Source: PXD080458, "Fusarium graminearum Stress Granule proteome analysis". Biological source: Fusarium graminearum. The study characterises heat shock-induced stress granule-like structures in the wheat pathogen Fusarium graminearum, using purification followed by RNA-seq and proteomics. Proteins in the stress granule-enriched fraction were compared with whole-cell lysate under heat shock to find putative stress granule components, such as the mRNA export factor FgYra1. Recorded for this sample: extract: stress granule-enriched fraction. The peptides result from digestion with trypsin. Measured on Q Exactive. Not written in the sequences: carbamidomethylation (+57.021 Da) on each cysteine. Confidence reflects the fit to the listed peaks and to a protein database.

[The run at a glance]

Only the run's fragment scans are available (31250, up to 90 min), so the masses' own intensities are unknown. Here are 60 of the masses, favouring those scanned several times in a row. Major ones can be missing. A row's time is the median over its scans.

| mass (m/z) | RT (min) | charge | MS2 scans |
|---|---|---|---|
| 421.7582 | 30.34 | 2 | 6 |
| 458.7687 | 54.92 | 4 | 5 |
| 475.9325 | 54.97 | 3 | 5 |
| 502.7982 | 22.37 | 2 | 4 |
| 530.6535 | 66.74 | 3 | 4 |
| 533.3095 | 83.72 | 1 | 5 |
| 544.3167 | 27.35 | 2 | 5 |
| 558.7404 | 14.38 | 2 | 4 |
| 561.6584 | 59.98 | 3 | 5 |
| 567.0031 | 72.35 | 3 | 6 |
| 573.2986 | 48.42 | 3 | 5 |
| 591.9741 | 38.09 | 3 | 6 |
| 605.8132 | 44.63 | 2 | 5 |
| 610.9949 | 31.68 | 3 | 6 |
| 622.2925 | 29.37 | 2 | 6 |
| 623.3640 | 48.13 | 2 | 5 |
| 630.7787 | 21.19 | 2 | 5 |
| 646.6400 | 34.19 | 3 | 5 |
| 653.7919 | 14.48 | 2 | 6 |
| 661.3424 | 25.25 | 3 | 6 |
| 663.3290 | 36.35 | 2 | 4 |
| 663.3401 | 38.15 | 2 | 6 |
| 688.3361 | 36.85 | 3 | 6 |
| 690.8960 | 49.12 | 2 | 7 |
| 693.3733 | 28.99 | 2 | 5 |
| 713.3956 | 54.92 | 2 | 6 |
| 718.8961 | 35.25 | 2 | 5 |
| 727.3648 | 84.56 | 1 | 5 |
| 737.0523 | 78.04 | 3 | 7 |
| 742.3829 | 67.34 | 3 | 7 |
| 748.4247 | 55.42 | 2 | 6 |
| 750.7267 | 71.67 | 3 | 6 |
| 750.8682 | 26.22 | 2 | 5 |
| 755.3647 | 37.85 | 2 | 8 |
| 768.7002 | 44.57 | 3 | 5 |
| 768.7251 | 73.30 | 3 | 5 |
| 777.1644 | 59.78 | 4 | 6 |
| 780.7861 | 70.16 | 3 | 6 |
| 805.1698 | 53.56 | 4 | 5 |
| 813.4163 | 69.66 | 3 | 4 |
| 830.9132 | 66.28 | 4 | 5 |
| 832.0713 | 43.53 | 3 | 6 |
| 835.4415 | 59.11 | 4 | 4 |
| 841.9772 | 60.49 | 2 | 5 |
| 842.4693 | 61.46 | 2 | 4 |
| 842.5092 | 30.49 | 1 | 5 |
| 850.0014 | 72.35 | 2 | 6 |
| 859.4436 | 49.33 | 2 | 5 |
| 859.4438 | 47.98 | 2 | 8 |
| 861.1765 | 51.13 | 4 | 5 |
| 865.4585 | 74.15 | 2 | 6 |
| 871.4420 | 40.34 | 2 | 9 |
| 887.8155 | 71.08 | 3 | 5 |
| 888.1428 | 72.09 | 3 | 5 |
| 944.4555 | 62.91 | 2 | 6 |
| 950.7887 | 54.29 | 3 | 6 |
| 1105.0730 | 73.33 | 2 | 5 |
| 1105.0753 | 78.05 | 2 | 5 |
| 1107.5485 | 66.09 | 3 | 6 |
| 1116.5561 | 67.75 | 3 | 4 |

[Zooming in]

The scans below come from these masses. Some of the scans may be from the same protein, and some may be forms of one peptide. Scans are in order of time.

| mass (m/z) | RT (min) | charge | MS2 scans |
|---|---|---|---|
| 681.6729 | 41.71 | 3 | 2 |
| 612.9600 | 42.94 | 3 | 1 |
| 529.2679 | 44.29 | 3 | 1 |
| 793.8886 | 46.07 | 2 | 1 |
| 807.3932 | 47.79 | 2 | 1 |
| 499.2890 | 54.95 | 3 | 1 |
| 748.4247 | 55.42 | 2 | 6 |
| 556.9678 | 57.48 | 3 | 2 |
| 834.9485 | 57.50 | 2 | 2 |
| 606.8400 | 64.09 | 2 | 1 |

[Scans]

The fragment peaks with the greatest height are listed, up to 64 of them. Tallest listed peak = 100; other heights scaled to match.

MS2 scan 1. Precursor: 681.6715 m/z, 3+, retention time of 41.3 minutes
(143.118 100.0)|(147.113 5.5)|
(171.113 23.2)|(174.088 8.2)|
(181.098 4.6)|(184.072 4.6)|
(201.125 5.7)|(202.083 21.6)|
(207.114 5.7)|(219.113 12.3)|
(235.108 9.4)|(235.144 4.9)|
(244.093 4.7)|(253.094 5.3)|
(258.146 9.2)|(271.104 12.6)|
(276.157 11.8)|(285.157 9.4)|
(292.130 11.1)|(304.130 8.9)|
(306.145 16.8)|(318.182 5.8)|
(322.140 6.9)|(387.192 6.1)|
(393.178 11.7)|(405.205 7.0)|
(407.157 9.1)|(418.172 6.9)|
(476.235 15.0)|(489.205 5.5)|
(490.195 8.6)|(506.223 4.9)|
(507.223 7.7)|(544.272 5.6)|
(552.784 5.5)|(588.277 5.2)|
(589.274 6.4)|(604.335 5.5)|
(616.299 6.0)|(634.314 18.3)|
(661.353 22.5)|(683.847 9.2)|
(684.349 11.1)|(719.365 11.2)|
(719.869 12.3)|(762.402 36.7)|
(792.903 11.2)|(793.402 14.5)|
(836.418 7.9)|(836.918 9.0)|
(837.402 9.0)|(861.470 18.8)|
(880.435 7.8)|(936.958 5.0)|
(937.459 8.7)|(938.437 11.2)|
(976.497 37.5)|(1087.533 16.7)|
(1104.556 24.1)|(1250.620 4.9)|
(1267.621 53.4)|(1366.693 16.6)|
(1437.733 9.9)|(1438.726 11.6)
Ions assigned: y1 +K = 147.113; y2 +E = 276.157; y4 +AE = 476.235; y5 +K = 604.335; y6 +G = 661.353; y7 +T = 762.402; y8 +V = 861.470; y9 +D = 976.497; y10 +Q = 1104.556; y10++ = 552.784; y11 +Y = 1267.621; y11++ = 634.314; y12 +V = 1366.693; y12++ = 683.847; y13 +A = 1437.733; y13++ = 719.365; y14++ +F = 792.903; y15++ +S = 836.418; y17++ +NS = 936.958; b2 +GI = 171.113; b3 +N = 285.157; y2-H2O = 258.146; y3-H2O = 387.192; y10-NH3 = 1087.533; y10-NH3++ = 544.272; b6-H2O = 588.277; a2 = 143.118; int NS-CO = 174.088; int NS-H2O = 184.072; int VT = 201.125; int NS = 202.083; int SF-CO = 207.114; int FA = 219.113; int SF = 235.108; int QD = 244.093; int YQ = 292.130; int SSF-H2O = 304.130; int SFA = 306.145; int FAV = 318.182; int SSF = 322.140; int SSFA = 393.178; int YQD = 407.157; int VYQD = 506.223; y12++ isotope = 684.349; y13++ isotope = 719.869; y14++ isotope = 793.402; y15++ isotope = 836.918; y17++ isotope = 937.459; y13 isotope = 1438.726
First choice: GINSSFAVYQDVTGKAEEK (99%)
Protein: Ketol-acid reductoisomerase, mitochondrial (FG10118.1, I1S099, Gibberella zeae)

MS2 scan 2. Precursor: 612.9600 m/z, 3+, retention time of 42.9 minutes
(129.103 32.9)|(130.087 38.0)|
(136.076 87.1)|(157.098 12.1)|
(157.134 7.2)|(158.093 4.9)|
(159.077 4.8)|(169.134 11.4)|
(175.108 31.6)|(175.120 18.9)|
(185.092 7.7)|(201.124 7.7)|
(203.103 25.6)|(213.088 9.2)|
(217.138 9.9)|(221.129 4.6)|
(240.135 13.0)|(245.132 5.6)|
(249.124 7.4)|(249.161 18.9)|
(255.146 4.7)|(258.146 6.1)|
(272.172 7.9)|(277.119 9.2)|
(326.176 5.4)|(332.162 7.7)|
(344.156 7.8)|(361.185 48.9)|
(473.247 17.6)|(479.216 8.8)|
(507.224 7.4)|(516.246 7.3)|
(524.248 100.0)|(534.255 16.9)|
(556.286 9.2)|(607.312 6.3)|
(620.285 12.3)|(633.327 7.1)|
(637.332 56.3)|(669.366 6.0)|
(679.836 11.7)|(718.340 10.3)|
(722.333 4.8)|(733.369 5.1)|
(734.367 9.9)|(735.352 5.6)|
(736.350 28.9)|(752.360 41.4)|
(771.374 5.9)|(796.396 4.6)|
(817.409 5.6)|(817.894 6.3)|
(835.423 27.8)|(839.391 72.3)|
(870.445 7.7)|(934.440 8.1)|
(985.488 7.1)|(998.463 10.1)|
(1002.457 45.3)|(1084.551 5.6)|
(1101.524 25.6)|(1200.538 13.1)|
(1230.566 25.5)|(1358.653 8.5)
Ions assigned: y1 +R = 175.120; y3 +GE = 361.185; y4 +Y = 524.248; y5 +L = 637.332; y6 +D = 752.360; y7 +S = 839.391; y8 +Y = 1002.457; y9 +V = 1101.524; y10 +E = 1230.566; y11 +K = 1358.653; y11++ = 679.836; y13++ +FE = 817.894; b2 +TT = 203.103; b4 +FE = 479.216; b5 +K = 607.312; b6 +E = 736.350; b7 +V = 835.423; b10 +YSD = 1200.538; y1-NH3 = 158.093; y3-NH3 = 344.156; y4-NH3 = 507.224; y12-H2O++ = 735.352; b2-H2O = 185.092; b3-H2O = 332.162; b6-H2O = 718.340; b7-H2O = 817.409; b9-H2O++ = 534.255; a2 = 175.108; int TF-CO = 221.129; int EK-H2O = 240.135; int TF = 249.124; int EK = 258.146; int FE = 277.119; immonium Y = 136.076
First choice: TTFEKEVYSDLYGER (99%)
Protein: Ketol-acid reductoisomerase, mitochondrial (FG10118.1, I1S099, Gibberella zeae)

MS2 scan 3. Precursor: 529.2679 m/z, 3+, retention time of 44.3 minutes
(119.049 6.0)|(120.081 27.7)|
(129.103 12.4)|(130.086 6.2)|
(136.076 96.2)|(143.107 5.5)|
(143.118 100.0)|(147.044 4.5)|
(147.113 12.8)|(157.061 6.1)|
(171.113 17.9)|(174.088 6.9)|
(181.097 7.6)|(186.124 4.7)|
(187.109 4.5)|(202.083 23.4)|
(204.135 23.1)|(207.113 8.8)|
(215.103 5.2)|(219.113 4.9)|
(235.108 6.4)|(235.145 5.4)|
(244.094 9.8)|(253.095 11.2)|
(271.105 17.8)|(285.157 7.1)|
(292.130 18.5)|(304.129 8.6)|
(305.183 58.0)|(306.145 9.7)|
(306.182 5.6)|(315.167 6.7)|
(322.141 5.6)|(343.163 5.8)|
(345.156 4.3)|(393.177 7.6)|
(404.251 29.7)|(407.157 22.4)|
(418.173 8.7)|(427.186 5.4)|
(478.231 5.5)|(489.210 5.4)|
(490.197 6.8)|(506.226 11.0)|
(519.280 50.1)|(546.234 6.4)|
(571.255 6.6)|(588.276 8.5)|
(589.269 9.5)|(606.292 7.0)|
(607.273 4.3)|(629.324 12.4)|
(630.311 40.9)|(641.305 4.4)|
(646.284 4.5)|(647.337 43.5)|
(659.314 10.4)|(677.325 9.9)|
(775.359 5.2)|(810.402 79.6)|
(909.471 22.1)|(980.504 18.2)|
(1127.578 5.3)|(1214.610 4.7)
Against scan 1, this peptide measures about 457.21 Da lighter. Shared peaks include scan 1's b2, b3 and y1. Moved by the same mass: scan 1's y6 to 204.135 (y2 here), y7 to 305.183 (y3 here), y8 to 404.251 (y4 here), y9 to 519.280 (y5 here), y10 to 647.337 (y6 here).
Ions assigned: y1 +K = 147.113; y2 +G = 204.135; y3 +T = 305.183; y4 +V = 404.251; y5 +D = 519.280; y6 +Q = 647.337; y7 +Y = 810.402; y8 +V = 909.471; y9 +A = 980.504; y10 +F = 1127.578; y11 +S = 1214.610; b2 +GI = 171.113; b3 +N = 285.157; b6 +SSF = 606.292; b7 +A = 677.325; y1-H2O = 129.103; y1-NH3 = 130.086; y2-H2O = 186.124; y2-NH3 = 187.109; y6-H2O = 629.324; y6-NH3 = 630.311; y6-H2O++ = 315.167; b6-H2O = 588.276; b6-NH3 = 589.269; b7-H2O = 659.314; a2 = 143.118; int NS-CO = 174.088; int NS = 202.083; int SF-CO = 207.113; int DV = 215.103; int FA = 219.113; int SF = 235.108; int QD = 244.094; int YQ = 292.130; int SSF-H2O = 304.129; int SFA = 306.145; int SSF = 322.141; int QDV = 343.163; int SSFA = 393.177; int YQD = 407.157; int VYQD = 506.226; immonium F = 120.081; immonium Y = 136.076
First choice: GINSSFAVYQDVTGK (99%)
Protein: Ketol-acid reductoisomerase, mitochondrial (FG10118.1, I1S099, Gibberella zeae)

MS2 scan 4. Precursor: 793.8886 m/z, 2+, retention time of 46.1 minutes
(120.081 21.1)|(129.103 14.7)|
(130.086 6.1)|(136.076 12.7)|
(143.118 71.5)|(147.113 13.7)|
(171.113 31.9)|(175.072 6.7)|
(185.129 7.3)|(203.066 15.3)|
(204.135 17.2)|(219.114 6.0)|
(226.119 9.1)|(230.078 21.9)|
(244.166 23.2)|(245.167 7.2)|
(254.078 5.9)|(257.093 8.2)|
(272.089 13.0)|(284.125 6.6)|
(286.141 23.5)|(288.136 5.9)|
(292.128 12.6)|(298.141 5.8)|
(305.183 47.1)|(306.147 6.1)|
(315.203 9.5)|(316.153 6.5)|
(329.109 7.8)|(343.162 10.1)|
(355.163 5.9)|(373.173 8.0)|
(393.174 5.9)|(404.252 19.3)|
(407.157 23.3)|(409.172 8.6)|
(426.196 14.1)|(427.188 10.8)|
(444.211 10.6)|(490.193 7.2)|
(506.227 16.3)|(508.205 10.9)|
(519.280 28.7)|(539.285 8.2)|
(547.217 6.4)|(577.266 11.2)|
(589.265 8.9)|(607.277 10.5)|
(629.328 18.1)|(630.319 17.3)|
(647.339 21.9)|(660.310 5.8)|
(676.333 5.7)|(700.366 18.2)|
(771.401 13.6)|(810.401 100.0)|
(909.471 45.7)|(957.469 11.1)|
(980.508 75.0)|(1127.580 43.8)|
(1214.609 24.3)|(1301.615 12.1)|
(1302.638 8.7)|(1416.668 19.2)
Relative to scan 3, this peptide measures about 0.98 Da heavier. The peaks in common include scan 3's y4, y5, y6, y7, y8, y9, y10 and y11. Moved by the same mass: scan 3's b3 to 286.141, b6 to 607.277.
Ions assigned: y1 +K = 147.113; y2 +G = 204.135; y3 +T = 305.183; y4 +V = 404.252; y5 +D = 519.280; y6 +Q = 647.339; y7 +Y = 810.401; y8 +V = 909.471; y9 +A = 980.508; y10 +F = 1127.580; y11 +S = 1214.609; y13 +N(deam)S = 1416.668; b2 +GI = 171.113; b3 +N(deam) = 286.141; b4 +S = 373.173; b6 +SF = 607.277; y1-H2O = 129.103; y1-NH3 = 130.086; y6-H2O = 629.328; b4-H2O = 355.163; b6-H2O = 589.265; a2 = 143.118; int SS = 175.072; int N(deam)S = 203.066; int FA = 219.114; int SFA-H2O = 288.136; int YQ = 292.128; int IN(deam)S-H2O = 298.141; int SFA = 306.147; int IN(deam)S = 316.153; int QDV = 343.162; int YQD = 407.157; int QDVT = 444.211; int VYQD = 506.227; immonium F = 120.081; immonium Y = 136.076
First choice: GIN(deam)SSFAVYQDVTGK (99%)
Protein: Ketol-acid reductoisomerase, mitochondrial (FG10118.1, I1S099, Gibberella zeae)

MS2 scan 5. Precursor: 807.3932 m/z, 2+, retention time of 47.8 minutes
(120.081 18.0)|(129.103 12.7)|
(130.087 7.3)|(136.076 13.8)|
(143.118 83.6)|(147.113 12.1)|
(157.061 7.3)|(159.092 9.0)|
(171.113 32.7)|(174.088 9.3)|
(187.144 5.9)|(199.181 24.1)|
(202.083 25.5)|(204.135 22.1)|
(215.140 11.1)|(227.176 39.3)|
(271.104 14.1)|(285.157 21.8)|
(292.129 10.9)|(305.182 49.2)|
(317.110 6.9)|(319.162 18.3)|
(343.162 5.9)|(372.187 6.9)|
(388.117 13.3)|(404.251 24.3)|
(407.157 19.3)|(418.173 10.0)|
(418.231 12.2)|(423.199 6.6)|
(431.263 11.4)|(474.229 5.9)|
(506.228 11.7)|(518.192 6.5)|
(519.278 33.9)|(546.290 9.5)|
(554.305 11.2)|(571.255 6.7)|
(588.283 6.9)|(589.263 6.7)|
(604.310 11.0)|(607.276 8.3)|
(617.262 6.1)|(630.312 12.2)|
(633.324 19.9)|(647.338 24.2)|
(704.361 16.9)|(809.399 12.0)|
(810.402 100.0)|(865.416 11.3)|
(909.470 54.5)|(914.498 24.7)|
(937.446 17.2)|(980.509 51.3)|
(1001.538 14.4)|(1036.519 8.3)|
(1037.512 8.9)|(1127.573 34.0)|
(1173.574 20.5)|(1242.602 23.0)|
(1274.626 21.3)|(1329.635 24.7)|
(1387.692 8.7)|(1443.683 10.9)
Compared with scan 3, this peptide measures about 27.99 Da heavier. Recurring here: scan 3's y3, y4, y5, y6, y7, y8, y9 and y10. Moved by the same mass: scan 3's y11 to 1242.602.
Ions assigned: y1 +K = 147.113; y2 +G = 204.135; y3 +T = 305.182; y4 +V = 404.251; y5 +D = 519.278; y6 +Q = 647.338; y7 +Y = 810.402; y8 +V = 909.470; y9 +A = 980.509; y10 +F = 1127.573; y11 +S(fo) = 1242.602; y12 +S = 1329.635; y13 +N = 1443.683; b2 +GI = 171.113; b3 +N = 285.157; b4 +S = 372.187; y1-H2O = 129.103; y1-NH3 = 130.087; y6-NH3 = 630.312; b6-NH3 = 617.262; a2 = 143.118; int NS-CO = 174.088; int NS = 202.083; int YQ = 292.129; int NSS(fo) = 317.110; int QDV = 343.162; int YQD = 407.157; int VYQD = 506.228; immonium F = 120.081; immonium Y = 136.076
First choice: GINSS(fo)FAVYQDVTGK (90%)
Protein: Ketol-acid reductoisomerase, mitochondrial (FG10118.1, I1S099, Gibberella zeae)

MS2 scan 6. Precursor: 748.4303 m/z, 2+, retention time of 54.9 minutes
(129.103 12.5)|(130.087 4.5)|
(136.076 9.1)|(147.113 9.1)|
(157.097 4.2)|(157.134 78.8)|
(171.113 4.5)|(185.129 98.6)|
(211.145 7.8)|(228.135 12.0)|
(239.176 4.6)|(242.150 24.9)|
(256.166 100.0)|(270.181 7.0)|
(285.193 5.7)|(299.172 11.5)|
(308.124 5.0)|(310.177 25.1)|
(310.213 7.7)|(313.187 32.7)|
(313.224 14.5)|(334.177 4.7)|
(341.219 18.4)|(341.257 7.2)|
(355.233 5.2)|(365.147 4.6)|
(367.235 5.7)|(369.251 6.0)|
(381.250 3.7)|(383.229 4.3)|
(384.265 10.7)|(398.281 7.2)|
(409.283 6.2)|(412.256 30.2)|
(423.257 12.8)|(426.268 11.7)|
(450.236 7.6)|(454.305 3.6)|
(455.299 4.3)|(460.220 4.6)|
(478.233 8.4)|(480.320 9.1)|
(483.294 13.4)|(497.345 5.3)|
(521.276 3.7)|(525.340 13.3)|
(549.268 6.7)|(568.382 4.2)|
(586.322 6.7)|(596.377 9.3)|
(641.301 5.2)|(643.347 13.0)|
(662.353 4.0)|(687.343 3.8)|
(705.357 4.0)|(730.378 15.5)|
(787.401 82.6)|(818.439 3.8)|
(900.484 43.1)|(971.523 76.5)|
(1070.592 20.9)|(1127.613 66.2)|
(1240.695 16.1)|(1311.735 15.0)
Ions assigned: y1 +K = 147.113; y2 +Y = 310.177; y3 +L = 423.257; y4 +Y = 586.322; y5 +G = 643.347; y6 +S = 730.378; y7 +G = 787.401; y8 +I = 900.484; y9 +A = 971.523; y10 +V = 1070.592; y11 +G = 1127.613; y12 +L = 1240.695; y13 +A = 1311.735; b2 +AI = 185.129; b3 +A = 256.166; b4 +L = 369.251; b5 +G = 426.268; b6 +V = 525.340; b7 +A = 596.377; y1-H2O = 129.103; y1-NH3 = 130.087; a2 = 157.134; a4 = 341.257; a6 = 497.345; a7 = 568.382; int GV = 157.097; int LG = 171.113; int GVA = 228.135; int ALG = 242.150; int LGV = 270.181; int SGY = 308.124; int GYL = 334.177; int ALGV = 341.219; int IALG = 355.233; int GSGY = 365.147; immonium Y = 136.076
First choice: AIALGVAIGSGYLYK (99%)
Protein: Ketol-acid reductoisomerase, mitochondrial (FG10118.1, I1S099, Gibberella zeae)

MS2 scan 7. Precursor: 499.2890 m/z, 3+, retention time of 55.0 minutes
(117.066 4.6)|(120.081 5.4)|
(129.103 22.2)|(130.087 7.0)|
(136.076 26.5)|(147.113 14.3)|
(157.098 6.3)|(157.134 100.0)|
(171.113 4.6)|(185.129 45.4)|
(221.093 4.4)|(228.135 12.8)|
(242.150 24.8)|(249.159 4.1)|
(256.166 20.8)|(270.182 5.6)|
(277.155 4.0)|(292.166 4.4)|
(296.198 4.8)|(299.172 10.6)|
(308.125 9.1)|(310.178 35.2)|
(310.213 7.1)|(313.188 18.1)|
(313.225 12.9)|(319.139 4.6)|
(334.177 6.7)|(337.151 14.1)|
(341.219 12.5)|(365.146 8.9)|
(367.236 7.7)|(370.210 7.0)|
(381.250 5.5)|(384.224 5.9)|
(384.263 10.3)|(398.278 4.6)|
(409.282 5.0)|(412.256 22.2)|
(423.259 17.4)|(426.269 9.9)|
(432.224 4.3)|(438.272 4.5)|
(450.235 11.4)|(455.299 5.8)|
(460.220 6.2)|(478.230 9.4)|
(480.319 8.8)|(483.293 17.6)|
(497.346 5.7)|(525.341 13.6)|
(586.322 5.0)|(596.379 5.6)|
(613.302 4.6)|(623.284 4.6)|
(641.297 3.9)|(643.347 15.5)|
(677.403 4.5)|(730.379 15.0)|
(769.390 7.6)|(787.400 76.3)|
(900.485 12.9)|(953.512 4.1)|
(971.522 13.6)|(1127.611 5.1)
Same neutral mass as scan 6, at another charge and at about the same time. Shared peaks include scan 6's y3, y4, y5, y6, y7, y8, y9 and y11.
Ions assigned: y1 +K = 147.113; y2 +Y = 310.178; y3 +L = 423.259; y4 +Y = 586.322; y5 +G = 643.347; y6 +S = 730.379; y7 +G = 787.400; y8 +I = 900.485; y9 +A = 971.522; y11 +GV = 1127.611; b2 +AI = 185.129; b3 +A = 256.166; b5 +LG = 426.269; b6 +V = 525.341; b7 +A = 596.379; y1-H2O = 129.103; y1-NH3 = 130.087; y2-H2O = 292.166; y7-H2O = 769.390; y9-H2O = 953.512; a2 = 157.134; a5 = 398.278; a6 = 497.346; int GV = 157.098; int LG = 171.113; int GY = 221.093; int GVA = 228.135; int ALG = 242.150; int YL-CO = 249.159; int LGV = 270.182; int YL = 277.155; int SGY = 308.125; int GYL = 334.177; int ALGV = 341.219; int GSGY = 365.146; immonium Y = 136.076
First choice: AIALGVAIGSGYLYK (99%)
Protein: Ketol-acid reductoisomerase, mitochondrial (FG10118.1, I1S099, Gibberella zeae)

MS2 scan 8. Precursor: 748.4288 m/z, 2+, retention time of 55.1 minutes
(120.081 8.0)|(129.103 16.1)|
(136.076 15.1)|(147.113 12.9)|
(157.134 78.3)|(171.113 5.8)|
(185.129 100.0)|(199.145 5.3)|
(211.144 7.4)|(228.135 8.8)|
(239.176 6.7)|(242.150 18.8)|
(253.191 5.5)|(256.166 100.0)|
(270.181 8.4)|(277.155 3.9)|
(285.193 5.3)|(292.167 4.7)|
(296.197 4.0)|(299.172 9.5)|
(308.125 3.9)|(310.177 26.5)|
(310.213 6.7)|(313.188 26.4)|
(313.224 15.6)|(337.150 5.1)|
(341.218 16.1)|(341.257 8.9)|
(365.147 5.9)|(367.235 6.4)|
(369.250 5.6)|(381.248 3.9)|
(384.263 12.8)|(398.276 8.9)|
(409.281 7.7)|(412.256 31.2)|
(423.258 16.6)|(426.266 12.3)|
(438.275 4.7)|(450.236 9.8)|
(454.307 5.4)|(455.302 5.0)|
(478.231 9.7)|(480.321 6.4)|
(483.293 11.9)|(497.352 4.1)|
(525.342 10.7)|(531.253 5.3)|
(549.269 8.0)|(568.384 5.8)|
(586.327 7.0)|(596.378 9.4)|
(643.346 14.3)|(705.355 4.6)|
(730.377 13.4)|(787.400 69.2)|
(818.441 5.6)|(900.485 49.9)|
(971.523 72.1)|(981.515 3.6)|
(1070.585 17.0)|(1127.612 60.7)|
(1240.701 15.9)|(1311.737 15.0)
Same neutral mass as scan 7, at another charge and at about the same time. The peaks in common include that scan's y3, y4, y5, y6, y7, y8, y9 and y11.
Ions assigned: y1 +K = 147.113; y2 +Y = 310.177; y3 +L = 423.258; y4 +Y = 586.327; y5 +G = 643.346; y6 +S = 730.377; y7 +G = 787.400; y8 +I = 900.485; y9 +A = 971.523; y10 +V = 1070.585; y11 +G = 1127.612; y12 +L = 1240.701; y13 +A = 1311.737; b2 +AI = 185.129; b3 +A = 256.166; b4 +L = 369.250; b6 +GV = 525.342; b7 +A = 596.378; y1-H2O = 129.103; y2-H2O = 292.167; a2 = 157.134; a4 = 341.257; a7 = 568.384; int LG = 171.113; int GVA = 228.135; int ALG = 242.150; int LGV = 270.181; int YL = 277.155; int SGY = 308.125; int ALGV = 341.218; int GSGY = 365.147; immonium Y = 136.076
First choice: AIALGVAIGSGYLYK (99%)
Protein: Ketol-acid reductoisomerase, mitochondrial (FG10118.1, I1S099, Gibberella zeae)

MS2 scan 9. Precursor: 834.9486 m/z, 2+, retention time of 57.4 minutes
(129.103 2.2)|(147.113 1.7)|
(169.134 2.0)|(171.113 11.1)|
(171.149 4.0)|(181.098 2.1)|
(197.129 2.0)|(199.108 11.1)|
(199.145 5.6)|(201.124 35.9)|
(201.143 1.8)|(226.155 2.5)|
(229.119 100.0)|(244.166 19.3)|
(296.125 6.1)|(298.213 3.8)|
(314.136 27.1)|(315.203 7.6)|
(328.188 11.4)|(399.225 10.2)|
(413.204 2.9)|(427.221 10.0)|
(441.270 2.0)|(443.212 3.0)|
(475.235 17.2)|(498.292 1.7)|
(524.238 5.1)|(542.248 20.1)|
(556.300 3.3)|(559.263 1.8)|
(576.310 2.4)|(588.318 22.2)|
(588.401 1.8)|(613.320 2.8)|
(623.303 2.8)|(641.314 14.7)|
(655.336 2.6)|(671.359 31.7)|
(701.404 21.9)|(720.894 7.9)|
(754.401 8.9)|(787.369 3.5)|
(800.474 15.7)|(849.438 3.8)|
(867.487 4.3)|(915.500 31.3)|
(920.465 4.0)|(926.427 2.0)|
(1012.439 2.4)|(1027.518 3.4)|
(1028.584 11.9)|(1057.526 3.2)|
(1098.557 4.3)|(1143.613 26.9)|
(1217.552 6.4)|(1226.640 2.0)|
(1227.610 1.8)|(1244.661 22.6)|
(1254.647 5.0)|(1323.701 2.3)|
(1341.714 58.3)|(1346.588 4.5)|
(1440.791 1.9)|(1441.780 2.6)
Ions assigned: y1 +K = 147.113; y2 +P = 244.166; y3 +A = 315.203; y4 +C = 475.235; y5 +L = 588.318; y6 +I = 701.404; y7 +V = 800.474; y8 +D = 915.500; y9 +I = 1028.584; y10 +D = 1143.613; y11 +T = 1244.661; y12 +P = 1341.714; y12++ = 671.359; y13 +V = 1440.791; y13++ = 720.894; b2 +VE = 229.119; b3 +V = 328.188; b6 +PTD = 641.314; b7 +I = 754.401; y1-H2O = 129.103; y2-H2O = 226.155; y11-H2O = 1226.640; y12-H2O = 1323.701; b6-H2O = 623.303; a2 = 201.124; a6 = 613.320; int VP-CO = 169.134; int PT-CO = 171.113; int PT-H2O = 181.098; int VP = 197.129; int PT = 199.108; int PTD-H2O = 296.125; int PTD = 314.136; int VPTD = 413.204; int EVPT = 427.221; int IDVI = 441.270; int DIDV = 443.212; int PTDID = 542.248
First choice: VEVPTDIDVILCAPK (99%)
Protein: Ketol-acid reductoisomerase, mitochondrial (FG10118.1, I1S099, Gibberella zeae)

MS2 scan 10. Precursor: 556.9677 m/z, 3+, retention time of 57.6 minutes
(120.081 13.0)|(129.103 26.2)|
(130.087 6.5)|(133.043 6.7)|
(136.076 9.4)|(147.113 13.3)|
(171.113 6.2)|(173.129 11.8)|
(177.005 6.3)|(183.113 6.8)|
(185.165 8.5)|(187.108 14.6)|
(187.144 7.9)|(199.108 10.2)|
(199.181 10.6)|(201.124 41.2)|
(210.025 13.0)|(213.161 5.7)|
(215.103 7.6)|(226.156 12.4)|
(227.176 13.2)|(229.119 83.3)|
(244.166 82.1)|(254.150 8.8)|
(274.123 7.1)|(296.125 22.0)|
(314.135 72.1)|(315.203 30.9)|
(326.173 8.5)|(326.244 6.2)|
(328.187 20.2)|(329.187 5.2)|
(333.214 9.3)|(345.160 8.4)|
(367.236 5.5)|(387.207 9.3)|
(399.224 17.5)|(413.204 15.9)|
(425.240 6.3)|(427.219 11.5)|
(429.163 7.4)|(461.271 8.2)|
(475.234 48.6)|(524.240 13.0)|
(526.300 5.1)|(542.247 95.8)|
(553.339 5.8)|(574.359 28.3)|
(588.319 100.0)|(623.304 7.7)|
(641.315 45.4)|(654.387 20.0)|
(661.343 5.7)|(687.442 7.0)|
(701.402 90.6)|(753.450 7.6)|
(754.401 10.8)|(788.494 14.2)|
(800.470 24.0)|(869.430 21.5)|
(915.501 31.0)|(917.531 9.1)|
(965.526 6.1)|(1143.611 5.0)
Same neutral mass as scan 9, in a different charge state and at about the same time. Recurring here: scan 9's y2, y3, y4, y5, y6, y7, y8 and y10.
Ions assigned: y1 +K = 147.113; y2 +P = 244.166; y3 +A = 315.203; y4 +C = 475.234; y5 +L = 588.319; y6 +I = 701.402; y7 +V = 800.470; y8 +D = 915.501; y10 +DI = 1143.611; b2 +VE = 229.119; b3 +V = 328.187; b4 +P = 425.240; b6 +TD = 641.315; b7 +I = 754.401; b8 +D = 869.430; y1-H2O = 129.103; y1-NH3 = 130.087; y2-H2O = 226.156; b6-H2O = 623.304; a2 = 201.124; int PT-CO = 171.113; int VI-CO = 185.165; int DV-CO = 187.108; int PT = 199.108; int IL-CO = 199.181; int VI = 213.161; int DV = 215.103; int IL = 227.176; int LC = 274.123; int PTD-H2O = 296.125; int PTD = 314.135; int EVP = 326.173; int VIL = 326.244; int LCA = 345.160; int ILC = 387.207; int VPTD = 413.204; int EVPT = 427.219; int PTDID = 542.247; immonium C(cam) = 133.043
First choice: VEVPTDIDVILCAPK (99%)
Protein: Ketol-acid reductoisomerase, mitochondrial (FG10118.1, I1S099, Gibberella zeae)
Probable second peptide in the scan: SIKPLDVETIIQSVK (3+), giving y3 = 333.214; y4 = 461.271; y5 = 574.359; b6 = 654.387; y6 = 687.442; b7 = 753.450; y7 = 788.494; y8 = 917.531

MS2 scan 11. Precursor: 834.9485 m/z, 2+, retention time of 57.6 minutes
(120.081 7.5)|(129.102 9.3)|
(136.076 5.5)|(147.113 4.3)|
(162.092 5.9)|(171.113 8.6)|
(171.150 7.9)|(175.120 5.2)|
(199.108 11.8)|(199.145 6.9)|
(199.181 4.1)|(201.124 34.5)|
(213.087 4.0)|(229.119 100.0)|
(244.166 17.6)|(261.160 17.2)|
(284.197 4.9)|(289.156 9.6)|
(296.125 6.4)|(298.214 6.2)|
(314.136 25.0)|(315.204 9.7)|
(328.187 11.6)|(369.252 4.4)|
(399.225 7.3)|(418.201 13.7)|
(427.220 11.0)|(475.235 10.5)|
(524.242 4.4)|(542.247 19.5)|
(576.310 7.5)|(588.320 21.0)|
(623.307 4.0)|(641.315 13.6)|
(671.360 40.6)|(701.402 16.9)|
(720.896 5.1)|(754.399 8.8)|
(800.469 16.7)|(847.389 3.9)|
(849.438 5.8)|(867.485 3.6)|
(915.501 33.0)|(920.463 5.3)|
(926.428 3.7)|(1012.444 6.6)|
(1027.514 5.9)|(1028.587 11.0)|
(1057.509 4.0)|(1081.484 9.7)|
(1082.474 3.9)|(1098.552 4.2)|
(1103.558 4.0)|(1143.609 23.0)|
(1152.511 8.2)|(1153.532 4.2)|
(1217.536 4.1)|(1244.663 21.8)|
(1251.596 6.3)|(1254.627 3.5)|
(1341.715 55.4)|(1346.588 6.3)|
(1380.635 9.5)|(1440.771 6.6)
The same precursor as scan 9 and at about the same time. Recurring here: that scan's y8, y9, y10, y11, y12, y12++, y13 and y13++.
Ions assigned: y1 +K = 147.113; y2 +P = 244.166; y3 +A = 315.204; y4 +C = 475.235; y5 +L = 588.320; y6 +I = 701.402; y7 +V = 800.469; y8 +D = 915.501; y9 +I = 1028.587; y10 +D = 1143.609; y11 +T = 1244.663; y12 +P = 1341.715; y12++ = 671.360; y13 +V = 1440.771; y13++ = 720.896; b2 +VE = 229.119; b3 +V = 328.187; b6 +PTD = 641.315; b7 +I = 754.399; y1-H2O = 129.102; b6-H2O = 623.307; a2 = 201.124; int PT-CO = 171.113; int PT = 199.108; int PTD-H2O = 296.125; int PTD = 314.136; int EVPT = 427.220; int PTDID = 542.247
First choice: VEVPTDIDVILCAPK (99%)
Protein: Ketol-acid reductoisomerase, mitochondrial (FG10118.1, I1S099, Gibberella zeae)

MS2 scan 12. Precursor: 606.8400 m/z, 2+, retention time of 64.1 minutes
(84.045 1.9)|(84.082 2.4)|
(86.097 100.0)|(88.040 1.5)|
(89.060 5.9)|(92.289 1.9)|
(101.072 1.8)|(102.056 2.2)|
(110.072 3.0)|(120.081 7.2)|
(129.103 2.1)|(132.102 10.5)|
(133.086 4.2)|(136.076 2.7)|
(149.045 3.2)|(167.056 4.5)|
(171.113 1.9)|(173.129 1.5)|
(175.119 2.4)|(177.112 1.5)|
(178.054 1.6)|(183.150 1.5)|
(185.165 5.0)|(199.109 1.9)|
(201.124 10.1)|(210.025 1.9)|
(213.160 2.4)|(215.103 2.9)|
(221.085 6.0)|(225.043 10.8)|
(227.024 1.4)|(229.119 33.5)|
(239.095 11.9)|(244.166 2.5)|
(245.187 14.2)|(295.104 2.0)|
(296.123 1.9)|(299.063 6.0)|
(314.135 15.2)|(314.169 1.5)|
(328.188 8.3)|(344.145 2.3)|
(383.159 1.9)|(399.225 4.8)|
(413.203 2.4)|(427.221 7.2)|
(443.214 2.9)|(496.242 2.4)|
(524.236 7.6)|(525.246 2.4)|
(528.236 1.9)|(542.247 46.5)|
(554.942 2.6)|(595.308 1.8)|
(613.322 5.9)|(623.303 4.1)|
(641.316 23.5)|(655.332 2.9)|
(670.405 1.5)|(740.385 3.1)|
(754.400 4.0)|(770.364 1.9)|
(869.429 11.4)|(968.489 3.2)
Relative to scan 10, the neutral mass is about 456.22 Da lighter. Recurring here: that scan's b2, b3, b6, b7 and b8. Moved by the same mass: that scan's y5 to 132.102 (y1 here), y6 to 245.187 (y2 here).
Ions assigned: y1 +L = 132.102; y2 +I = 245.187; b2 +VE = 229.119; b3 +V = 328.188; b6 +PTD = 641.316; b7 +I = 754.400; b8 +D = 869.429; b9 +V = 968.489; b6-H2O = 623.303; a2 = 201.124; a6 = 613.322; int PT-CO = 171.113; int VI-CO = 185.165; int PT = 199.109; int VI = 213.160; int DV = 215.103; int PTD-H2O = 296.123; int PTD = 314.135; int DID = 344.145; int VPTD = 413.203; int EVPT = 427.221; int DIDV = 443.214; int PTDID = 542.247; immonium E-H2O = 84.045; immonium L/I = 86.097; immonium D = 88.040; immonium E = 102.056
First choice: VEVPTDIDVIL (99%)
Protein: Ketol-acid reductoisomerase, mitochondrial (FG10118.1, I1S099, Gibberella zeae)

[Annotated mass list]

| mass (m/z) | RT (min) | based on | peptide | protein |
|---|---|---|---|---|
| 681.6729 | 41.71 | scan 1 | GINSSFAVYQDVTGKAEEK | Ketol-acid reductoisomerase, mitochondrial (I1S099) |
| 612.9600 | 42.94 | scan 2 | TTFEKEVYSDLYGER | Ketol-acid reductoisomerase, mitochondrial (I1S099) |
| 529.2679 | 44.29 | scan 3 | GINSSFAVYQDVTGK | Ketol-acid reductoisomerase, mitochondrial (I1S099) |
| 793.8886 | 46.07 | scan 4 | GIN(deam)SSFAVYQDVTGK | Ketol-acid reductoisomerase, mitochondrial (I1S099) |
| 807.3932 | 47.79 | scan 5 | GINSS(fo)FAVYQDVTGK | Ketol-acid reductoisomerase, mitochondrial (I1S099) |
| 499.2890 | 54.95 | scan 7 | AIALGVAIGSGYLYK | Ketol-acid reductoisomerase, mitochondrial (I1S099) |
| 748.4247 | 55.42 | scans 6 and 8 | AIALGVAIGSGYLYK | Ketol-acid reductoisomerase, mitochondrial (I1S099) |
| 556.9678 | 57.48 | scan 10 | VEVPTDIDVILCAPK | Ketol-acid reductoisomerase, mitochondrial (I1S099) |
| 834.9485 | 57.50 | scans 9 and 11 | VEVPTDIDVILCAPK | Ketol-acid reductoisomerase, mitochondrial (I1S099) |
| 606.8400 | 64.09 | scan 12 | VEVPTDIDVIL | Ketol-acid reductoisomerase, mitochondrial (I1S099) |

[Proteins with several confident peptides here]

- Scans 1, 2, 3, 4, 5, 6, 7, 8, 9, 10, 11 and 12: 6 peptides of Ketol-acid reductoisomerase, mitochondrial (FG10118.1, I1S099, Gibberella zeae). These scans cover residues 192-206 and 221-269 of its 405 residues.